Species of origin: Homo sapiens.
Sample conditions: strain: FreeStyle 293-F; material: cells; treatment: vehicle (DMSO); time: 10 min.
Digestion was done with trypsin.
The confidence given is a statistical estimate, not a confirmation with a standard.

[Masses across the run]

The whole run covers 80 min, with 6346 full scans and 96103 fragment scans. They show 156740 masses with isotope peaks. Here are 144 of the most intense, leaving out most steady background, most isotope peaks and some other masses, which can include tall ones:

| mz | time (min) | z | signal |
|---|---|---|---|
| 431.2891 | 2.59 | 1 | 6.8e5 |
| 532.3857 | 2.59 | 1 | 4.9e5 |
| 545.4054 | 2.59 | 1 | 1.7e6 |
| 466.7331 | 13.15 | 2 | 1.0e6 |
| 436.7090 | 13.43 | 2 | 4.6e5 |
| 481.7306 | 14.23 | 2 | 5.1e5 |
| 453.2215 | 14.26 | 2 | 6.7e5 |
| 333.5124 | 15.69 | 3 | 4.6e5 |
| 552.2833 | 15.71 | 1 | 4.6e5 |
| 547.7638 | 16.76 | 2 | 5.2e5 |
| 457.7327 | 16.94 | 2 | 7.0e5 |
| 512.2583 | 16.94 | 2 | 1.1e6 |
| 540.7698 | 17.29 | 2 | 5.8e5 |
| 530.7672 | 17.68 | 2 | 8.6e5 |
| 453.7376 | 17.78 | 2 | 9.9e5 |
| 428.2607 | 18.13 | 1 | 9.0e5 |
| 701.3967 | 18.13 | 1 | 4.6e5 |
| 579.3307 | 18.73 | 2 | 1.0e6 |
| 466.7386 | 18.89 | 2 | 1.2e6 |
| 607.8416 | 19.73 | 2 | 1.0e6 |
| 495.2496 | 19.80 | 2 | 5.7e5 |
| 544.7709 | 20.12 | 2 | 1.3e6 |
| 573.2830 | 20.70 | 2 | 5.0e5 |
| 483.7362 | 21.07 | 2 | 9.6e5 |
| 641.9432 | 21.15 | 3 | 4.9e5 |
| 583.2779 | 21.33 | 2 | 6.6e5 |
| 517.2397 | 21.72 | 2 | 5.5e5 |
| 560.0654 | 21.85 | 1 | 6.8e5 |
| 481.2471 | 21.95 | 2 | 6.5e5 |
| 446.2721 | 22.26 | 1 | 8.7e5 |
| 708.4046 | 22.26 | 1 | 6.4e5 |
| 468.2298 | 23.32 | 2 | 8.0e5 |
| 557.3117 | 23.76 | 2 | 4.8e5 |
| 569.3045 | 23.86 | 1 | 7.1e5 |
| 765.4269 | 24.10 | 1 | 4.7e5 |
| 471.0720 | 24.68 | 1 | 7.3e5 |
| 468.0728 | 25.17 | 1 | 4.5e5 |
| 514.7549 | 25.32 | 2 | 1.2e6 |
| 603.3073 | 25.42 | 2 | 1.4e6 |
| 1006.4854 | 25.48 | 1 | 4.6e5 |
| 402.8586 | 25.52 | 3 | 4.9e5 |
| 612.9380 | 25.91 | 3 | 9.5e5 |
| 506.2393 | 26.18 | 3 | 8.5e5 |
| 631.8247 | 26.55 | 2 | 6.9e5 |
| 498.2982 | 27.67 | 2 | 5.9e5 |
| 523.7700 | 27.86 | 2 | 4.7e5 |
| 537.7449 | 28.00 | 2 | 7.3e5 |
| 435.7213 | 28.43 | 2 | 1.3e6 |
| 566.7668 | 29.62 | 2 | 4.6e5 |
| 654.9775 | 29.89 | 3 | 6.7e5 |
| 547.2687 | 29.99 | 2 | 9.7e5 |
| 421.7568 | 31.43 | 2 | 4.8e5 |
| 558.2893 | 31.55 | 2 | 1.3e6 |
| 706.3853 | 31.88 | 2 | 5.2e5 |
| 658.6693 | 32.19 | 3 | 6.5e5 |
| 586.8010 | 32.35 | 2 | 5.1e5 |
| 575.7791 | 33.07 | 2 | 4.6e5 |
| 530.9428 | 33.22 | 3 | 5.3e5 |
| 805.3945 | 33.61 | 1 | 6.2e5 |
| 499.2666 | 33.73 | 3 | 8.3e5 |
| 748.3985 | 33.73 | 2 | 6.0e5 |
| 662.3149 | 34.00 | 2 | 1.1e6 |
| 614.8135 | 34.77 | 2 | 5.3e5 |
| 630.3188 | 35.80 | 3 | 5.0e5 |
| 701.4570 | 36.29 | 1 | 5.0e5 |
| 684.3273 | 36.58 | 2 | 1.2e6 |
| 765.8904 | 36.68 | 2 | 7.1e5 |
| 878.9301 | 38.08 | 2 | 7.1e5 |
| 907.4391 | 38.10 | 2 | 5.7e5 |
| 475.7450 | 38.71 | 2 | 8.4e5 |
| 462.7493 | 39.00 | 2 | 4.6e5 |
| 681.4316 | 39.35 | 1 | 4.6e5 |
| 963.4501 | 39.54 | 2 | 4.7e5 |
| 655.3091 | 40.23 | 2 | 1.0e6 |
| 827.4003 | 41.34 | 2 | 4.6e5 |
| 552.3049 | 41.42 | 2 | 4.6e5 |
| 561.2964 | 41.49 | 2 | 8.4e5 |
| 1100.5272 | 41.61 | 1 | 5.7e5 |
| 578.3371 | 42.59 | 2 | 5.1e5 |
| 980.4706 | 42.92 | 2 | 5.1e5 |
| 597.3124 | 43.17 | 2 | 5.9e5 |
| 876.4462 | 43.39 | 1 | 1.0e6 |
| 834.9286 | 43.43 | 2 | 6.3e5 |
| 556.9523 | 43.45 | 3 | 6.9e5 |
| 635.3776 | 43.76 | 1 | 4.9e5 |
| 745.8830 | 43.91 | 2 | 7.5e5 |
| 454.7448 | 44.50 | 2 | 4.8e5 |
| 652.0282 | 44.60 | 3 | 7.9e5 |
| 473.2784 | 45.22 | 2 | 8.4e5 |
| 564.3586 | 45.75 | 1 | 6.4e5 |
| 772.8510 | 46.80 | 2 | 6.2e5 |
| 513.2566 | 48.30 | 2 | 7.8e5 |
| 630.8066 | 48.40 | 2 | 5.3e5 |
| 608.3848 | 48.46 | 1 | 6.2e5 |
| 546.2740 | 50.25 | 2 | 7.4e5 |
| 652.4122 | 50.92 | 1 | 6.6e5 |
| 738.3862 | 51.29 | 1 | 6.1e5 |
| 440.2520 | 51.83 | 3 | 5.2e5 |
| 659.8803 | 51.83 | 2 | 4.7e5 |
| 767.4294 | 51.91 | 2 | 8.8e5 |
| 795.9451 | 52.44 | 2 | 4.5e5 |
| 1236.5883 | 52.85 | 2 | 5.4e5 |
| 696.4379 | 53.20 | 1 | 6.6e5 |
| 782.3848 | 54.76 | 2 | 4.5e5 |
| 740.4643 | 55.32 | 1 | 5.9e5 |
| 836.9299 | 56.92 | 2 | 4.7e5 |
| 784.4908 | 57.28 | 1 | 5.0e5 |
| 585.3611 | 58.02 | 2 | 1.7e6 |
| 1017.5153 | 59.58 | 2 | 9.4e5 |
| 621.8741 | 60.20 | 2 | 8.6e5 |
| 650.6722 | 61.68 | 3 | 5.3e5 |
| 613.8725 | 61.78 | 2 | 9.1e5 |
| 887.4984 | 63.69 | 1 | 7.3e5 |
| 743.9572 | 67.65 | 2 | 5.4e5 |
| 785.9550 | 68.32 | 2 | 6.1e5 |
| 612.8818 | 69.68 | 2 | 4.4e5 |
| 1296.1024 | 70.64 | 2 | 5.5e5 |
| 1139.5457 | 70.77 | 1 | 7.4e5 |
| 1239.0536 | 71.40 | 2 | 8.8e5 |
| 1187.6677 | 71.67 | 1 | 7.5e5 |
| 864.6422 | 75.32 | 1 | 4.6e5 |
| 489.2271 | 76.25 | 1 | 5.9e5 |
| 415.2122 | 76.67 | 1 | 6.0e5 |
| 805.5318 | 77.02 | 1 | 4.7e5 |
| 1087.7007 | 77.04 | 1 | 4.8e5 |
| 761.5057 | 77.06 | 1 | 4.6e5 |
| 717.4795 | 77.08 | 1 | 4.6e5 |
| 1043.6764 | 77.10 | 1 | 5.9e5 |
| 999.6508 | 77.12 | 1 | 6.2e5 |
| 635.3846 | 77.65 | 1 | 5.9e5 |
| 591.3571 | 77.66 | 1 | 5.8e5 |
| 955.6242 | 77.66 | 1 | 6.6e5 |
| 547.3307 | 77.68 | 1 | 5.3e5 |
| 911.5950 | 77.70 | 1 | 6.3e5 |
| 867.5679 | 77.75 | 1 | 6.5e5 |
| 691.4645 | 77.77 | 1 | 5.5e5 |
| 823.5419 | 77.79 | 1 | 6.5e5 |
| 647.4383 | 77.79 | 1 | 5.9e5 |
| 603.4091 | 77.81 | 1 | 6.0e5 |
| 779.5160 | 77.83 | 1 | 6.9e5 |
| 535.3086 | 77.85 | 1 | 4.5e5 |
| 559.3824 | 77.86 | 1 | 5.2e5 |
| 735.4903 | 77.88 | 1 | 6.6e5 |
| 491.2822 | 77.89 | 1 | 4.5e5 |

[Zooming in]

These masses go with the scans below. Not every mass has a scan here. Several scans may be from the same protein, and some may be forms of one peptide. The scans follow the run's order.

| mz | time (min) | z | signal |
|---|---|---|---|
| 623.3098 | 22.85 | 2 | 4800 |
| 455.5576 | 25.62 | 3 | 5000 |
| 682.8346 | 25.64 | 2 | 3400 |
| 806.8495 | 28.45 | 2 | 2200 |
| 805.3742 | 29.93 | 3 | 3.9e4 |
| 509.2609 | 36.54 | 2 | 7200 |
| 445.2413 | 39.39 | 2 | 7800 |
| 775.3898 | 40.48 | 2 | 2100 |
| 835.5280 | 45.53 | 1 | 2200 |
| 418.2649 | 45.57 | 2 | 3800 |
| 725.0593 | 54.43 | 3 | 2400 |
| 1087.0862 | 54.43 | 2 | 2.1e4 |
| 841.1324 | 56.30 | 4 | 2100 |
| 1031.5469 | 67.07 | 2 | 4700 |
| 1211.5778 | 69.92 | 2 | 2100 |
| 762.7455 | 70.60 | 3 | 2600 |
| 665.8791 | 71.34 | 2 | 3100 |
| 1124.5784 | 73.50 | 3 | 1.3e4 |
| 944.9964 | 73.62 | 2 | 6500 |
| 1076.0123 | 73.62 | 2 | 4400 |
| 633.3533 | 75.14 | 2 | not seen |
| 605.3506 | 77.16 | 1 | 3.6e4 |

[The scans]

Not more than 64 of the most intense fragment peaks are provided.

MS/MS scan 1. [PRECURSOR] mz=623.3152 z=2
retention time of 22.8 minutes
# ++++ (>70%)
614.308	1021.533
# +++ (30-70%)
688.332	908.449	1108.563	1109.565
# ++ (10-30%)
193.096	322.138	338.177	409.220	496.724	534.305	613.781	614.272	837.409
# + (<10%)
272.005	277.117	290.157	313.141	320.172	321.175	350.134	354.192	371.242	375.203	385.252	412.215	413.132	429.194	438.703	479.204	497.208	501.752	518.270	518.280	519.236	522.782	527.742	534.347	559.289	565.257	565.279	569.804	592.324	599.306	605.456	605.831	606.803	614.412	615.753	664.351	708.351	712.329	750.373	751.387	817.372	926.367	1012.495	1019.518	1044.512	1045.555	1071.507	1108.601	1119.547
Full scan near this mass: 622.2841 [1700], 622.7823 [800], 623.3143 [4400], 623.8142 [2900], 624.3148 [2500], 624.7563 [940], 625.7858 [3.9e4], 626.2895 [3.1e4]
Match: HSLASSEYPVR, probability 0.99
Ion assignments:
b3-H2O+: 320.172
b3+: 338.177
y3+: 371.242
b4+: 409.220
b8-H2O++: 429.194
y4+: 534.305
b6-H2O+: 565.279
precursor-H2O++: 614.308
b7+: 712.329
y6+: 750.373
y7+: 837.409
y8+: 908.449
y9+: 1021.533
b10+: 1071.507
y10+: 1108.563
y10+ iso1: 1109.565

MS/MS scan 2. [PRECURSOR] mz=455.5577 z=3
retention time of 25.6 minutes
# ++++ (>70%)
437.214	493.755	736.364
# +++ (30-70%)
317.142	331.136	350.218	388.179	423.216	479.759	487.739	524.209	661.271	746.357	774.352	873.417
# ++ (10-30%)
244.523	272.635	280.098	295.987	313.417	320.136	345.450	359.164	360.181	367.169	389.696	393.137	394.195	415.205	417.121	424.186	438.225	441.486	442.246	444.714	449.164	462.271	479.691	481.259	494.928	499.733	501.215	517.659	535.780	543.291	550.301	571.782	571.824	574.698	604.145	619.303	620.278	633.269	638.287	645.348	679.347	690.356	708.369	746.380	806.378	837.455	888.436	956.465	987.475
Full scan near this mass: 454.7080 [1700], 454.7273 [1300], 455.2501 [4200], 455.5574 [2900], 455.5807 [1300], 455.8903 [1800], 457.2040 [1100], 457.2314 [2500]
Match: VLHEAEGHIVTC(+57.02), probability 0.99
Ion assignments:
y2+: 280.098
b3+: 350.218
b8++: 437.214
b9++: 493.755
b10++: 543.291
b5+: 550.301
b6+: 679.347
a7+: 708.369
b7+: 736.364
b8+: 873.417

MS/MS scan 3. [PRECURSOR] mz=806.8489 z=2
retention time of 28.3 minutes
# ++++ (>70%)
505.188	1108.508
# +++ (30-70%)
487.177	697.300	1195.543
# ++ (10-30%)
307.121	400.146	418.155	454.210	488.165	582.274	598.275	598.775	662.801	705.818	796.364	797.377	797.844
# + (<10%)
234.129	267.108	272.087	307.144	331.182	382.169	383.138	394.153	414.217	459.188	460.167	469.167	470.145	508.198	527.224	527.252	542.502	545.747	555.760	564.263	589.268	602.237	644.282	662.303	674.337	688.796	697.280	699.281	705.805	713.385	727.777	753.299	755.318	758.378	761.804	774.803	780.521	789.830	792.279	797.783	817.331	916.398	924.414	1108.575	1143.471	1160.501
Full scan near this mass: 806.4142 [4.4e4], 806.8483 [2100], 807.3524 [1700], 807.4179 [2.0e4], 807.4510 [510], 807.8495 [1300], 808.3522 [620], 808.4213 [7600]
Match: DSSQSPSQVDQFC(+57.02)K, probability 0.99
Ion assignments:
b3-H2O+: 272.087
y2+: 307.144
b4-H2O+: 400.146
b4+: 418.155
y3+: 454.210
b5-H2O+: 487.177
b5-NH3+: 488.165
b5+: 505.188
y9-H2O++: 545.747
y4-H2O+: 564.263
y4+: 582.274
y10-H2O++: 589.268
y10++: 598.275
y10++ iso1: 598.775
b6+: 602.237
y11++: 662.303
y5+: 697.300
y12++: 705.818
y6+: 796.364
precursor-H2O++: 797.844
b8+: 817.331
b9+: 916.398
y7+: 924.414
y9+: 1108.508
y10+: 1195.543

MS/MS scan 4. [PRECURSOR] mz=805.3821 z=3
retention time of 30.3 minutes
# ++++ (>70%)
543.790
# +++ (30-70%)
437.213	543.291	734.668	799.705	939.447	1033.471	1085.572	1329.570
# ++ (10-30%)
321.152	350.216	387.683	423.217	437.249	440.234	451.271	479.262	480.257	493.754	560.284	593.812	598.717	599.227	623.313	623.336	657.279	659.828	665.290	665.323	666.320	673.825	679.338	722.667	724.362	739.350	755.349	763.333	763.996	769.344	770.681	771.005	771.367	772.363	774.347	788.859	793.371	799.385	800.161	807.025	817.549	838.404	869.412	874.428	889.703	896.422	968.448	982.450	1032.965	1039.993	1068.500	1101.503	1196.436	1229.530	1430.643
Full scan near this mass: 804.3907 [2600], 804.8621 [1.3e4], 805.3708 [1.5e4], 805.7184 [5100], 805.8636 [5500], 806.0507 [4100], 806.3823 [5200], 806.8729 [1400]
Against scan 2, the neutral mass is about 1049.47 Da heavier. Shared peaks include scan 2's b3+, b6+, b8++, b9++ and b10++. Shifted by that mass: scan 2's y2+ to 1329.570 (y11+ here).
Match: VLHEAEGHIVTC(+57.02)ETNTGEVYR, probability 0.99
Ion assignments:
y2-NH3+: 321.152
b3+: 350.216
b8++: 437.213
y3+: 437.249
b4+: 479.262
b9++: 493.754
b10++: 543.291
b11++: 593.812
y5+: 623.313
y11++: 665.290
b12++: 673.825
b6+: 679.338
y6+: 724.362
y19+++: 734.668
y13++: 771.367
y20+++: 772.363
precursor-H2O+++: 799.385
precursor-NH3+++: 799.705
y7+: 838.404
b16++: 896.422
y8+: 939.447
y17++: 968.448
y18++: 1032.965
y9+: 1068.500
b10+: 1085.572
y19++: 1101.503
y11+: 1329.570

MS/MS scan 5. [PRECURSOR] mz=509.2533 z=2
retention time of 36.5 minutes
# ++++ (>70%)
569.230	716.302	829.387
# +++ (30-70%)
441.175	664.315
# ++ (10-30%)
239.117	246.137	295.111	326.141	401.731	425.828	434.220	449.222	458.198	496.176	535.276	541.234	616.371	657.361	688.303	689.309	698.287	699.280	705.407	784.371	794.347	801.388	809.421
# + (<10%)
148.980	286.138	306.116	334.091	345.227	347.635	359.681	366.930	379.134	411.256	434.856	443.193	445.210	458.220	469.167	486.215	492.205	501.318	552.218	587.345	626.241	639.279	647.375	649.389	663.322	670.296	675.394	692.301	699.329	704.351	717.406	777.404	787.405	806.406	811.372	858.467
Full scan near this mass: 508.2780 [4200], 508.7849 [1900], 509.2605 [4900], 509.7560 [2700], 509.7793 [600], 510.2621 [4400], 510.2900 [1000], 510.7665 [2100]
Match: THSDQFLVA, probability 0.98
Ion assignments:
b2+: 239.117
b3+: 326.141
b4+: 441.175
b5+: 569.230
a6+: 688.303
b6-H2O+: 698.287
b6-NH3+: 699.280
b6+: 716.302
a7+: 801.388
b7-H2O+: 811.372
b7+: 829.387

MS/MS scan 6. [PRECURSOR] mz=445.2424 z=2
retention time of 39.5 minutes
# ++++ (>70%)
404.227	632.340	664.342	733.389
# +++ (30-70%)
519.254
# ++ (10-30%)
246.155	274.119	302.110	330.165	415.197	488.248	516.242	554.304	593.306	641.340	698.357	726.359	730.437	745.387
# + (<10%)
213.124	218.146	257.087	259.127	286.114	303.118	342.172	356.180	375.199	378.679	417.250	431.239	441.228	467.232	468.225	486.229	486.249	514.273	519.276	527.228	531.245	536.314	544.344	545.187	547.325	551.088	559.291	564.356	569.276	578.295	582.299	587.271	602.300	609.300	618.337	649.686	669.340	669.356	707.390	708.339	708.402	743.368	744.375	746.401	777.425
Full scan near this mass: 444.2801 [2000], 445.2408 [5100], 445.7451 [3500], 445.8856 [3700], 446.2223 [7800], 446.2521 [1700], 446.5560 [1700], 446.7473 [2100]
Match: unassigned

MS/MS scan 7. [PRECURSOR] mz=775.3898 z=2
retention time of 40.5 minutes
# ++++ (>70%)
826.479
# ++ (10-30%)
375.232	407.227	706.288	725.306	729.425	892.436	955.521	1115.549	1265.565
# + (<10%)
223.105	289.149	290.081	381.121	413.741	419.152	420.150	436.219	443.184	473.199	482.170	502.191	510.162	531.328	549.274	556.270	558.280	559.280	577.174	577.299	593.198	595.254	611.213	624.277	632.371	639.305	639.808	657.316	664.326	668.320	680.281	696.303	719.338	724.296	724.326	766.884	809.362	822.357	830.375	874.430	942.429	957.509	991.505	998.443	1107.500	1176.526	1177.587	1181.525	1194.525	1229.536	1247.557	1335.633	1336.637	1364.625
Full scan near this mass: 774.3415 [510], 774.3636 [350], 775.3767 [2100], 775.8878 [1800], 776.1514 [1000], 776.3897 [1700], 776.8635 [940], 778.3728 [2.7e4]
Match: LTGYC(+57.02)EPPTGVSLR, probability 0.99
Ion assignments:
C(+57.02)E internal: 290.081
y3+: 375.232
GYC(+57.02) internal: 381.121
y8++: 413.741
TGYC(+57.02) internal: 482.170
GYC(+57.02)E internal: 510.162
y5+: 531.328
y10-H2O++: 549.274
y10++: 558.280
b5+: 595.254
y6+: 632.371
y11++: 639.808
y12++: 668.320
a6+: 696.303
b6-H2O+: 706.288
b6+: 724.296
y7+: 729.425
y8+: 826.479
y9+: 955.521
y10+: 1115.549
y12+: 1335.633
y12+ iso1: 1336.637

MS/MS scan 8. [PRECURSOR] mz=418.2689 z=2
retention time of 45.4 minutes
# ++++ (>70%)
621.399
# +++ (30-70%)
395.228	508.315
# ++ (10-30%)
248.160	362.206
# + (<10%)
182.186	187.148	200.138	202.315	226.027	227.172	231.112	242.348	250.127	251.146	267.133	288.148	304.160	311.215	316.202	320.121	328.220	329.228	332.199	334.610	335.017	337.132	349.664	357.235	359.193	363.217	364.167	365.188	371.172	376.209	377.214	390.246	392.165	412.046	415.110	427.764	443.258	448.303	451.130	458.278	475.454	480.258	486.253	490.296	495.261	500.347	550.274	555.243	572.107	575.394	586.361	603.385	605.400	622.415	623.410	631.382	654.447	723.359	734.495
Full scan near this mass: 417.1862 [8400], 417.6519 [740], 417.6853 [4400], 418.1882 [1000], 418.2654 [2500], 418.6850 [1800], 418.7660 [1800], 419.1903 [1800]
Match: TIILFTK, probability 0.99
Ion assignments:
a2+: 187.148
y2+: 248.160
b3+: 328.220
LFT internal: 362.206
y3-H2O+: 377.214
y3+: 395.228
y4-H2O+: 490.296
y4+: 508.315
y5-H2O+: 603.385
y5+: 621.399
y6+: 734.495

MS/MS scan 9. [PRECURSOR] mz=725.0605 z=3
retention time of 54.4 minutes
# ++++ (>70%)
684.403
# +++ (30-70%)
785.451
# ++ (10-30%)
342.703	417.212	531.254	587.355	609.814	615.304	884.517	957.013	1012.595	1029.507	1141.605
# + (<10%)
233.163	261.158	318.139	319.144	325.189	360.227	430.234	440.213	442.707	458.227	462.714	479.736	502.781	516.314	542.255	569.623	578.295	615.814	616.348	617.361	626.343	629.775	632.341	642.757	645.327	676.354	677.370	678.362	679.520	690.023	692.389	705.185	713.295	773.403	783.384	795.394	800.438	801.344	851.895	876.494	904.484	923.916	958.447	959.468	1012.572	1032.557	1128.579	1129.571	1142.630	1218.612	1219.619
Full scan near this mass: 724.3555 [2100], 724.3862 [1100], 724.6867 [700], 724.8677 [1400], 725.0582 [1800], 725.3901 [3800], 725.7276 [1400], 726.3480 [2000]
Match: FLPGYVGGIQEGAVTPAGVVNK, probability 0.99
Ion assignments:
a2+: 233.163
b2+: 261.158
PAGV internal: 325.189
y7++: 342.703
y3+: 360.227
PGYV internal: 417.212
y5+: 516.314
PGYVGG internal: 531.254
b5+: 578.295
y6+: 587.355
y13-H2O++: 626.343
b6+: 677.370
y7+: 684.403
b8-H2O+: 773.403
y8+: 785.451
a9+: 876.494
y9+: 884.517
b9+: 904.484
y20++: 957.013
y11+: 1012.572
b10+: 1032.557
y12+: 1141.605
b12+: 1218.612
b12+ iso1: 1219.619

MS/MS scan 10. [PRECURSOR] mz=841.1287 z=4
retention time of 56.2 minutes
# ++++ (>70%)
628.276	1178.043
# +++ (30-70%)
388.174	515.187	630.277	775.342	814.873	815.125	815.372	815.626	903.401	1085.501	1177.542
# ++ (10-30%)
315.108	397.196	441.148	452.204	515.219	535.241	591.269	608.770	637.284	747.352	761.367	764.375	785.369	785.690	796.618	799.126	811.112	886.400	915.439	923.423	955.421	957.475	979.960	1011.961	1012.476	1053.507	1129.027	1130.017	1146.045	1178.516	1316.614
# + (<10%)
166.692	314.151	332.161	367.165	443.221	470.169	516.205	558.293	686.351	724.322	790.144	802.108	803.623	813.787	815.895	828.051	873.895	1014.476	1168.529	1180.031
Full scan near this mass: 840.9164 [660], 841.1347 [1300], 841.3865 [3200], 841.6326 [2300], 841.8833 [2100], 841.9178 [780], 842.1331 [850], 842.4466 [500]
Match: (+57.02)-C(+57.02)PEALFQPC(+57.02)FLGMESC(+57.02)GIHETTFNSIMK, probability 0.35
Ion assignments:
SIM-H2O internal: 314.151
b2+: 315.108
SIM internal: 332.161
b4+: 515.187
PEALF internal: 558.293
b5+: 628.276
PEALFQ internal: 686.351
a6+: 747.352
b6+: 775.342
b7+: 903.401
y9-NH3+: 1053.507

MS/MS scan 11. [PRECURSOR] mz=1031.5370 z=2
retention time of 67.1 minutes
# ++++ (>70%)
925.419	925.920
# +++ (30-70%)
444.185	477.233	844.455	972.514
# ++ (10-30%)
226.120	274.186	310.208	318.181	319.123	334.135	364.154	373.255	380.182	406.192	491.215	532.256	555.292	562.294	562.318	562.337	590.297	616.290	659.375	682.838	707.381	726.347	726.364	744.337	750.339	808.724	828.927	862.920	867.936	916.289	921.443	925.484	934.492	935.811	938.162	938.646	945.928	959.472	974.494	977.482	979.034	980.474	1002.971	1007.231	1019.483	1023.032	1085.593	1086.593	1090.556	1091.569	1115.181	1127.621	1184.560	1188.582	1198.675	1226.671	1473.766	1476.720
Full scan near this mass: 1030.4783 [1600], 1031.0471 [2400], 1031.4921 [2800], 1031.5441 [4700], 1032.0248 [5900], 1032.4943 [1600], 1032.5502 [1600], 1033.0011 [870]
Match: LYEAIC(+57.02)NLLQDQDLVVR, probability 0.99
Ion assignments:
y2+: 274.186
y3+: 373.255
b3+: 406.192
b4+: 477.233
b6+: 750.339
y14++: 828.927
y7+: 844.455
b8-H2O+: 959.472
y8+: 972.514
b8+: 977.482
precursor-NH3++: 1023.032
y9+: 1085.593
y9+ iso1: 1086.593
b9+: 1090.556
y10+: 1198.675

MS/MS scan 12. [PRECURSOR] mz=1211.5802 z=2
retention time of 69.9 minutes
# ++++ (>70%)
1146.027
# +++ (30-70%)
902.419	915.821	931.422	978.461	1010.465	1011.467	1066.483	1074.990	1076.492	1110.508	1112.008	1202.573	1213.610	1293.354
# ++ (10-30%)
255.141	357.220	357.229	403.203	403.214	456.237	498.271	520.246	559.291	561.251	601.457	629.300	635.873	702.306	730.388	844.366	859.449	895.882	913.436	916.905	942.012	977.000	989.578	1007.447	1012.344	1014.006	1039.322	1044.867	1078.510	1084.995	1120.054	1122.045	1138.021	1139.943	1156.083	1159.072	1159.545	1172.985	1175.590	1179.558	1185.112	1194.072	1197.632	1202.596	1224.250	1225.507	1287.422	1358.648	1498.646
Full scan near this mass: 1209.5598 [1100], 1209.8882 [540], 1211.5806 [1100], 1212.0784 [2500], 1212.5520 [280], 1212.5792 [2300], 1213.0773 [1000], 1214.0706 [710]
Match: SLRDDYEVSC(+57.02)PELDQLVEAAL, probability 0.50
Ion assignments:
b3+: 357.220
y4+: 403.214
b15-NH3++: 895.882
b8+: 978.461
b17++: 1010.465
b18-NH3++: 1066.483
b18++: 1074.990
b19++: 1110.508
b20++: 1146.027
y20-NH3++: 1159.545
y11+: 1197.632
precursor-H2O++: 1202.573
b10+: 1225.507

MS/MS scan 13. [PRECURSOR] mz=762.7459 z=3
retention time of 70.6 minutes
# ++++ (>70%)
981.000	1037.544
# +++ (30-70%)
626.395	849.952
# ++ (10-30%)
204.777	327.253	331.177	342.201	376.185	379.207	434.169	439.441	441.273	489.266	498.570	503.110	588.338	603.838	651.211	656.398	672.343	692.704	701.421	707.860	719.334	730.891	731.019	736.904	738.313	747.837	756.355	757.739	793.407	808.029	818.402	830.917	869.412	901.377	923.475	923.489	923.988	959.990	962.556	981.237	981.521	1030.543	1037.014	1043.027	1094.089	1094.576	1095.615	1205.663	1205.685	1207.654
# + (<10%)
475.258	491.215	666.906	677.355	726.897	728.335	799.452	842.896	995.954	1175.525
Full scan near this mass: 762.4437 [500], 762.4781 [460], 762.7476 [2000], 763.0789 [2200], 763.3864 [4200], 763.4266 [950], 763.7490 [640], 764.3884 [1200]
Match: VLLDFLDQHPFSFTPLIQR, probability 0.90
Ion assignments:
LLD internal: 342.201
LDF internal: 376.185
b4+: 441.273
DFLD internal: 491.215
b5+: 588.338
y5+: 626.395
b6+: 701.421
y12-H2O++: 726.897
y13++: 793.407
b14++: 830.917
y14++: 849.952
y15++: 923.489
y16++: 981.000
y17++: 1037.544
y18++: 1094.089
y10+: 1205.663

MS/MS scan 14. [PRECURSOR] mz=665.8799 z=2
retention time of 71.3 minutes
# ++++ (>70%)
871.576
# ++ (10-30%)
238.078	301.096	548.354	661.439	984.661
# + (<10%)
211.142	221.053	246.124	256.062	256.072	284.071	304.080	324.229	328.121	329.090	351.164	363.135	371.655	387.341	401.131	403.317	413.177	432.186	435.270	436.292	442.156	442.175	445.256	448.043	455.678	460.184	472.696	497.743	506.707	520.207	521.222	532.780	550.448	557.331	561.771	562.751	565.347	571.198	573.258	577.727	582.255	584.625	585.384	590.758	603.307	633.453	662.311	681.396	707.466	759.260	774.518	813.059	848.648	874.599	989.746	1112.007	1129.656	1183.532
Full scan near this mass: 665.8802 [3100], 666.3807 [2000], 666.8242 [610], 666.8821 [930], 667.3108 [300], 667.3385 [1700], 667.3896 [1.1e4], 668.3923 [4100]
Match: (+57.02)-EC(+57.02)LPLIIFLR, probability 0.65; or E(+57.02)C(+57.02)LPLIIFLR, probability 0.25
Too few site-determining ions to place the modification firmly.
Ion assignments (best match):
LP internal: 211.142
LPL internal: 324.229
b2-H2O+: 329.090
a3+: 432.186
y3+: 435.270
y7++: 436.292
b3-H2O+: 442.175
b3+: 460.184
y4+: 548.354
y5+: 661.439
y6+: 774.518
y7+: 871.576
y8+: 984.661

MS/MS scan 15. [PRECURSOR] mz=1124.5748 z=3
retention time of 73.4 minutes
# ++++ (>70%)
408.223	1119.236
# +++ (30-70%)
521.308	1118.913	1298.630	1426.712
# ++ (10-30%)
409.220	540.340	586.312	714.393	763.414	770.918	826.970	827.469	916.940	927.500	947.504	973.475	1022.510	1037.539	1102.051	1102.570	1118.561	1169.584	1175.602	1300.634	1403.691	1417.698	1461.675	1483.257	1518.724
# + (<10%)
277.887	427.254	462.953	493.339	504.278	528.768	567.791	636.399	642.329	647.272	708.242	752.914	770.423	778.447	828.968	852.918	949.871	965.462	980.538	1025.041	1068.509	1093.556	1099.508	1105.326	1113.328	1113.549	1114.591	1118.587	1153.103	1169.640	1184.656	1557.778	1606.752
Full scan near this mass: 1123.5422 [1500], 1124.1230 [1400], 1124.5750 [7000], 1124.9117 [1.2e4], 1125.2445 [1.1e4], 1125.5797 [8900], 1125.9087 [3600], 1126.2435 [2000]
Match: KPPTFGDASVIALELLNSGYEFDEGSIIFNK, probability 0.90
Ion assignments:
y3+: 408.223
IALE internal: 427.254
y4-NH3+: 504.278
y4+: 521.308
b15++: 770.423
y7+: 778.447
b16++: 826.970
y16++: 916.940
b18++: 927.500
b19-NH3++: 947.504
y17++: 973.475
y9+: 1022.510
b20++: 1037.539
b21-NH3++: 1093.556
b21++: 1102.051
precursor-H2O+++: 1118.561
precursor-NH3+++: 1118.913
y10+: 1169.584
b22++: 1175.602
y11+: 1298.630
b27-NH3++: 1417.698
y12+: 1461.675
y13+: 1518.724

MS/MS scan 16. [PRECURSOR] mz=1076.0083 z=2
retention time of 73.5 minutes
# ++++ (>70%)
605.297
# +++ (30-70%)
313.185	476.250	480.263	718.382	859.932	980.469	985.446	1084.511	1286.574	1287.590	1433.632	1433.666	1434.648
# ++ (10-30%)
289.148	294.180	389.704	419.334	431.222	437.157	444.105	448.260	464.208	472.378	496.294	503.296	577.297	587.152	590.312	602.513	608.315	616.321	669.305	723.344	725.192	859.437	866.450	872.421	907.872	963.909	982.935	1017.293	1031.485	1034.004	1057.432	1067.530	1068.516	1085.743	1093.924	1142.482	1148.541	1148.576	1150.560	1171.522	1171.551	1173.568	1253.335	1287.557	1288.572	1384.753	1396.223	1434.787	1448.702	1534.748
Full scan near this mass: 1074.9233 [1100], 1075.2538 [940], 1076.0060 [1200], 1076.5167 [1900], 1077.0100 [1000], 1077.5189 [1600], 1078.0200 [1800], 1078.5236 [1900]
Match: GLAAYELFDSVDFDQWFK, probability 0.99
Ion assignments:
y2+: 294.180
b4+: 313.185
b5+: 476.250
y3+: 480.263
a6+: 577.297
y4-H2O+: 590.312
b6+: 605.297
y4+: 608.315
b7+: 718.382
y5+: 723.344
b9+: 980.469
y7+: 985.446
y8+: 1084.511
b11-H2O+: 1148.576
y9+: 1171.551
y10+: 1286.574
y11+: 1433.632

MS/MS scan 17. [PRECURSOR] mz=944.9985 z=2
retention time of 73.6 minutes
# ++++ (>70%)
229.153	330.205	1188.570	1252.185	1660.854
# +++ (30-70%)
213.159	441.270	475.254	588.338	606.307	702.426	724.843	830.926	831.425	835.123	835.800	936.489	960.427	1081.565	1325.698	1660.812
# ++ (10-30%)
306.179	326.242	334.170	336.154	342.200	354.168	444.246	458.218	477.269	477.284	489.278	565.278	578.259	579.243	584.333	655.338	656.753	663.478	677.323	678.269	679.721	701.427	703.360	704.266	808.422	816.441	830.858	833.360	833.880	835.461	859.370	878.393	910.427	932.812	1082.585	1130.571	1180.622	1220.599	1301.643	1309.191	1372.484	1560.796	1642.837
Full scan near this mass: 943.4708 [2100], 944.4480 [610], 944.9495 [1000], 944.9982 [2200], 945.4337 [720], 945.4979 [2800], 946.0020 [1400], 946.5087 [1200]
Against scan 13, the neutral mass is about 397.23 Da lighter. Shared peaks include that scan's b4+, b5+, b6+ and b14++. Moved by the same mass: scan 13's y10+ to 808.422 (y7+ here).
Match: VLLDFLDQHPFSFTPL, probability 0.99
Ion assignments:
b2+: 213.159
y2+: 229.153
b3+: 326.242
y3+: 330.205
SFT internal: 336.154
LLD internal: 342.200
b4+: 441.270
y4+: 477.269
b5+: 588.338
PFSFTP internal: 677.323
b6+: 701.427
y7+: 808.422
b7+: 816.441
b14++: 830.926
b14++ iso1: 831.425
precursor-NH3++: 936.489
b9+: 1081.565
y10+: 1188.570
y11+: 1301.643
b11+: 1325.698
b14-H2O+: 1642.837
b14+: 1660.854

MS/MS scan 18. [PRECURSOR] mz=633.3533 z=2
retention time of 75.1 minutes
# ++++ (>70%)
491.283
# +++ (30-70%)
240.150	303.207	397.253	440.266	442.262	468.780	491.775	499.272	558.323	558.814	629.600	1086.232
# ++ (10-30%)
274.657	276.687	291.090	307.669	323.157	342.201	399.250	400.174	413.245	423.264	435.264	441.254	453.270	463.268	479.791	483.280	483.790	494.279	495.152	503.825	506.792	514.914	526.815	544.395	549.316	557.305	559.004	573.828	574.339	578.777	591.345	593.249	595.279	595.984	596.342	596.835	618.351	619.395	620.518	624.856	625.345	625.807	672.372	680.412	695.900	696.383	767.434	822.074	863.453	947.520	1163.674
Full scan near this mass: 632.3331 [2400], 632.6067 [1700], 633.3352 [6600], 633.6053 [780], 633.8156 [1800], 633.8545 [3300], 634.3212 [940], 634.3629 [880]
Match: unidentified

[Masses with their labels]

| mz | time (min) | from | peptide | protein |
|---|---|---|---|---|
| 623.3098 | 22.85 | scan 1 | HSLASSEYPVR | GALK1 |
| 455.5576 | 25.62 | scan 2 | VLHEAEGHIVTC(+57.02) | SNRPD3 |
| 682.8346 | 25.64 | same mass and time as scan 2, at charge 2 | VLHEAEGHIVTC(+57.02) | SNRPD3 |
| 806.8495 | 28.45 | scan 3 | DSSQSPSQVDQFC(+57.02)K | RAB32 |
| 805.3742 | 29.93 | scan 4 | VLHEAEGHIVTC(+57.02)ETNTGEVYR | SNRPD3 |
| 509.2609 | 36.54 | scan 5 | THSDQFLVA | ATP5F1C |
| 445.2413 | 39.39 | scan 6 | no label | - |
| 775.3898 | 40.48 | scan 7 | LTGYC(+57.02)EPPTGVSLR | CYC1 |
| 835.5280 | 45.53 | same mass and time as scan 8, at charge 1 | TIILFTK | IPO11 |
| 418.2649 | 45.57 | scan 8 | TIILFTK | IPO11 |
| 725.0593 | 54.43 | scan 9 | FLPGYVGGIQEGAVTPAGVVNK | DHCR7 |
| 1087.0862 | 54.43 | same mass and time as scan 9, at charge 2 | FLPGYVGGIQEGAVTPAGVVNK | DHCR7 |
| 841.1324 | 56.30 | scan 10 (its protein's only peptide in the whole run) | (+57.02)-C(+57.02)PEALFQPC(+57.02)FLGMESC(+57.02)GIHETTFNSIMK (only a guess) | POTEE (or a close relative), if the peptide is right (rests on one peptide) |
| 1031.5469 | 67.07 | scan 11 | LYEAIC(+57.02)NLLQDQDLVVR | IPO11 |
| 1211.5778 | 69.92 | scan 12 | SLRDDYEVSC(+57.02)PELDQLVEAAL (uncertain) | GALK1, if the peptide is right |
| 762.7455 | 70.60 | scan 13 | VLLDFLDQHPFSFTPLIQR | IPO11 |
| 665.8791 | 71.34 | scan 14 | (+57.02)-EC(+57.02)LPLIIFLR (site uncertain) | RPS4X |
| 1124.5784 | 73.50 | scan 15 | KPPTFGDASVIALELLNSGYEFDEGSIIFNK | ATP5F1C |
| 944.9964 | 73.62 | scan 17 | VLLDFLDQHPFSFTPL | IPO11 |
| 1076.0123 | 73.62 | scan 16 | GLAAYELFDSVDFDQWFK | IPO11 |
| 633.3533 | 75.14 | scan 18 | no label | - |
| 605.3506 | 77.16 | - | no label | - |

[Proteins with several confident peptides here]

- Scans 2 and 4: 2 peptides of Small nuclear ribonucleoprotein Sm D3 (SNRPD3, P62318). These scans cover residues 9-29 of its 126 residues.
- Scans 5 and 15: 2 peptides of ATP synthase F(1) complex subunit gamma, mitochondrial (ATP5F1C, P36542). These scans cover residues 144-152 and 159-189 of its 298 residues.
- Scans 8, 11, 13, 16 and 17: 5 peptides of Importin-11 (IPO11, Q9UI26). These scans cover residues 269-294, 458-475 and 516-532 of its 975 residues.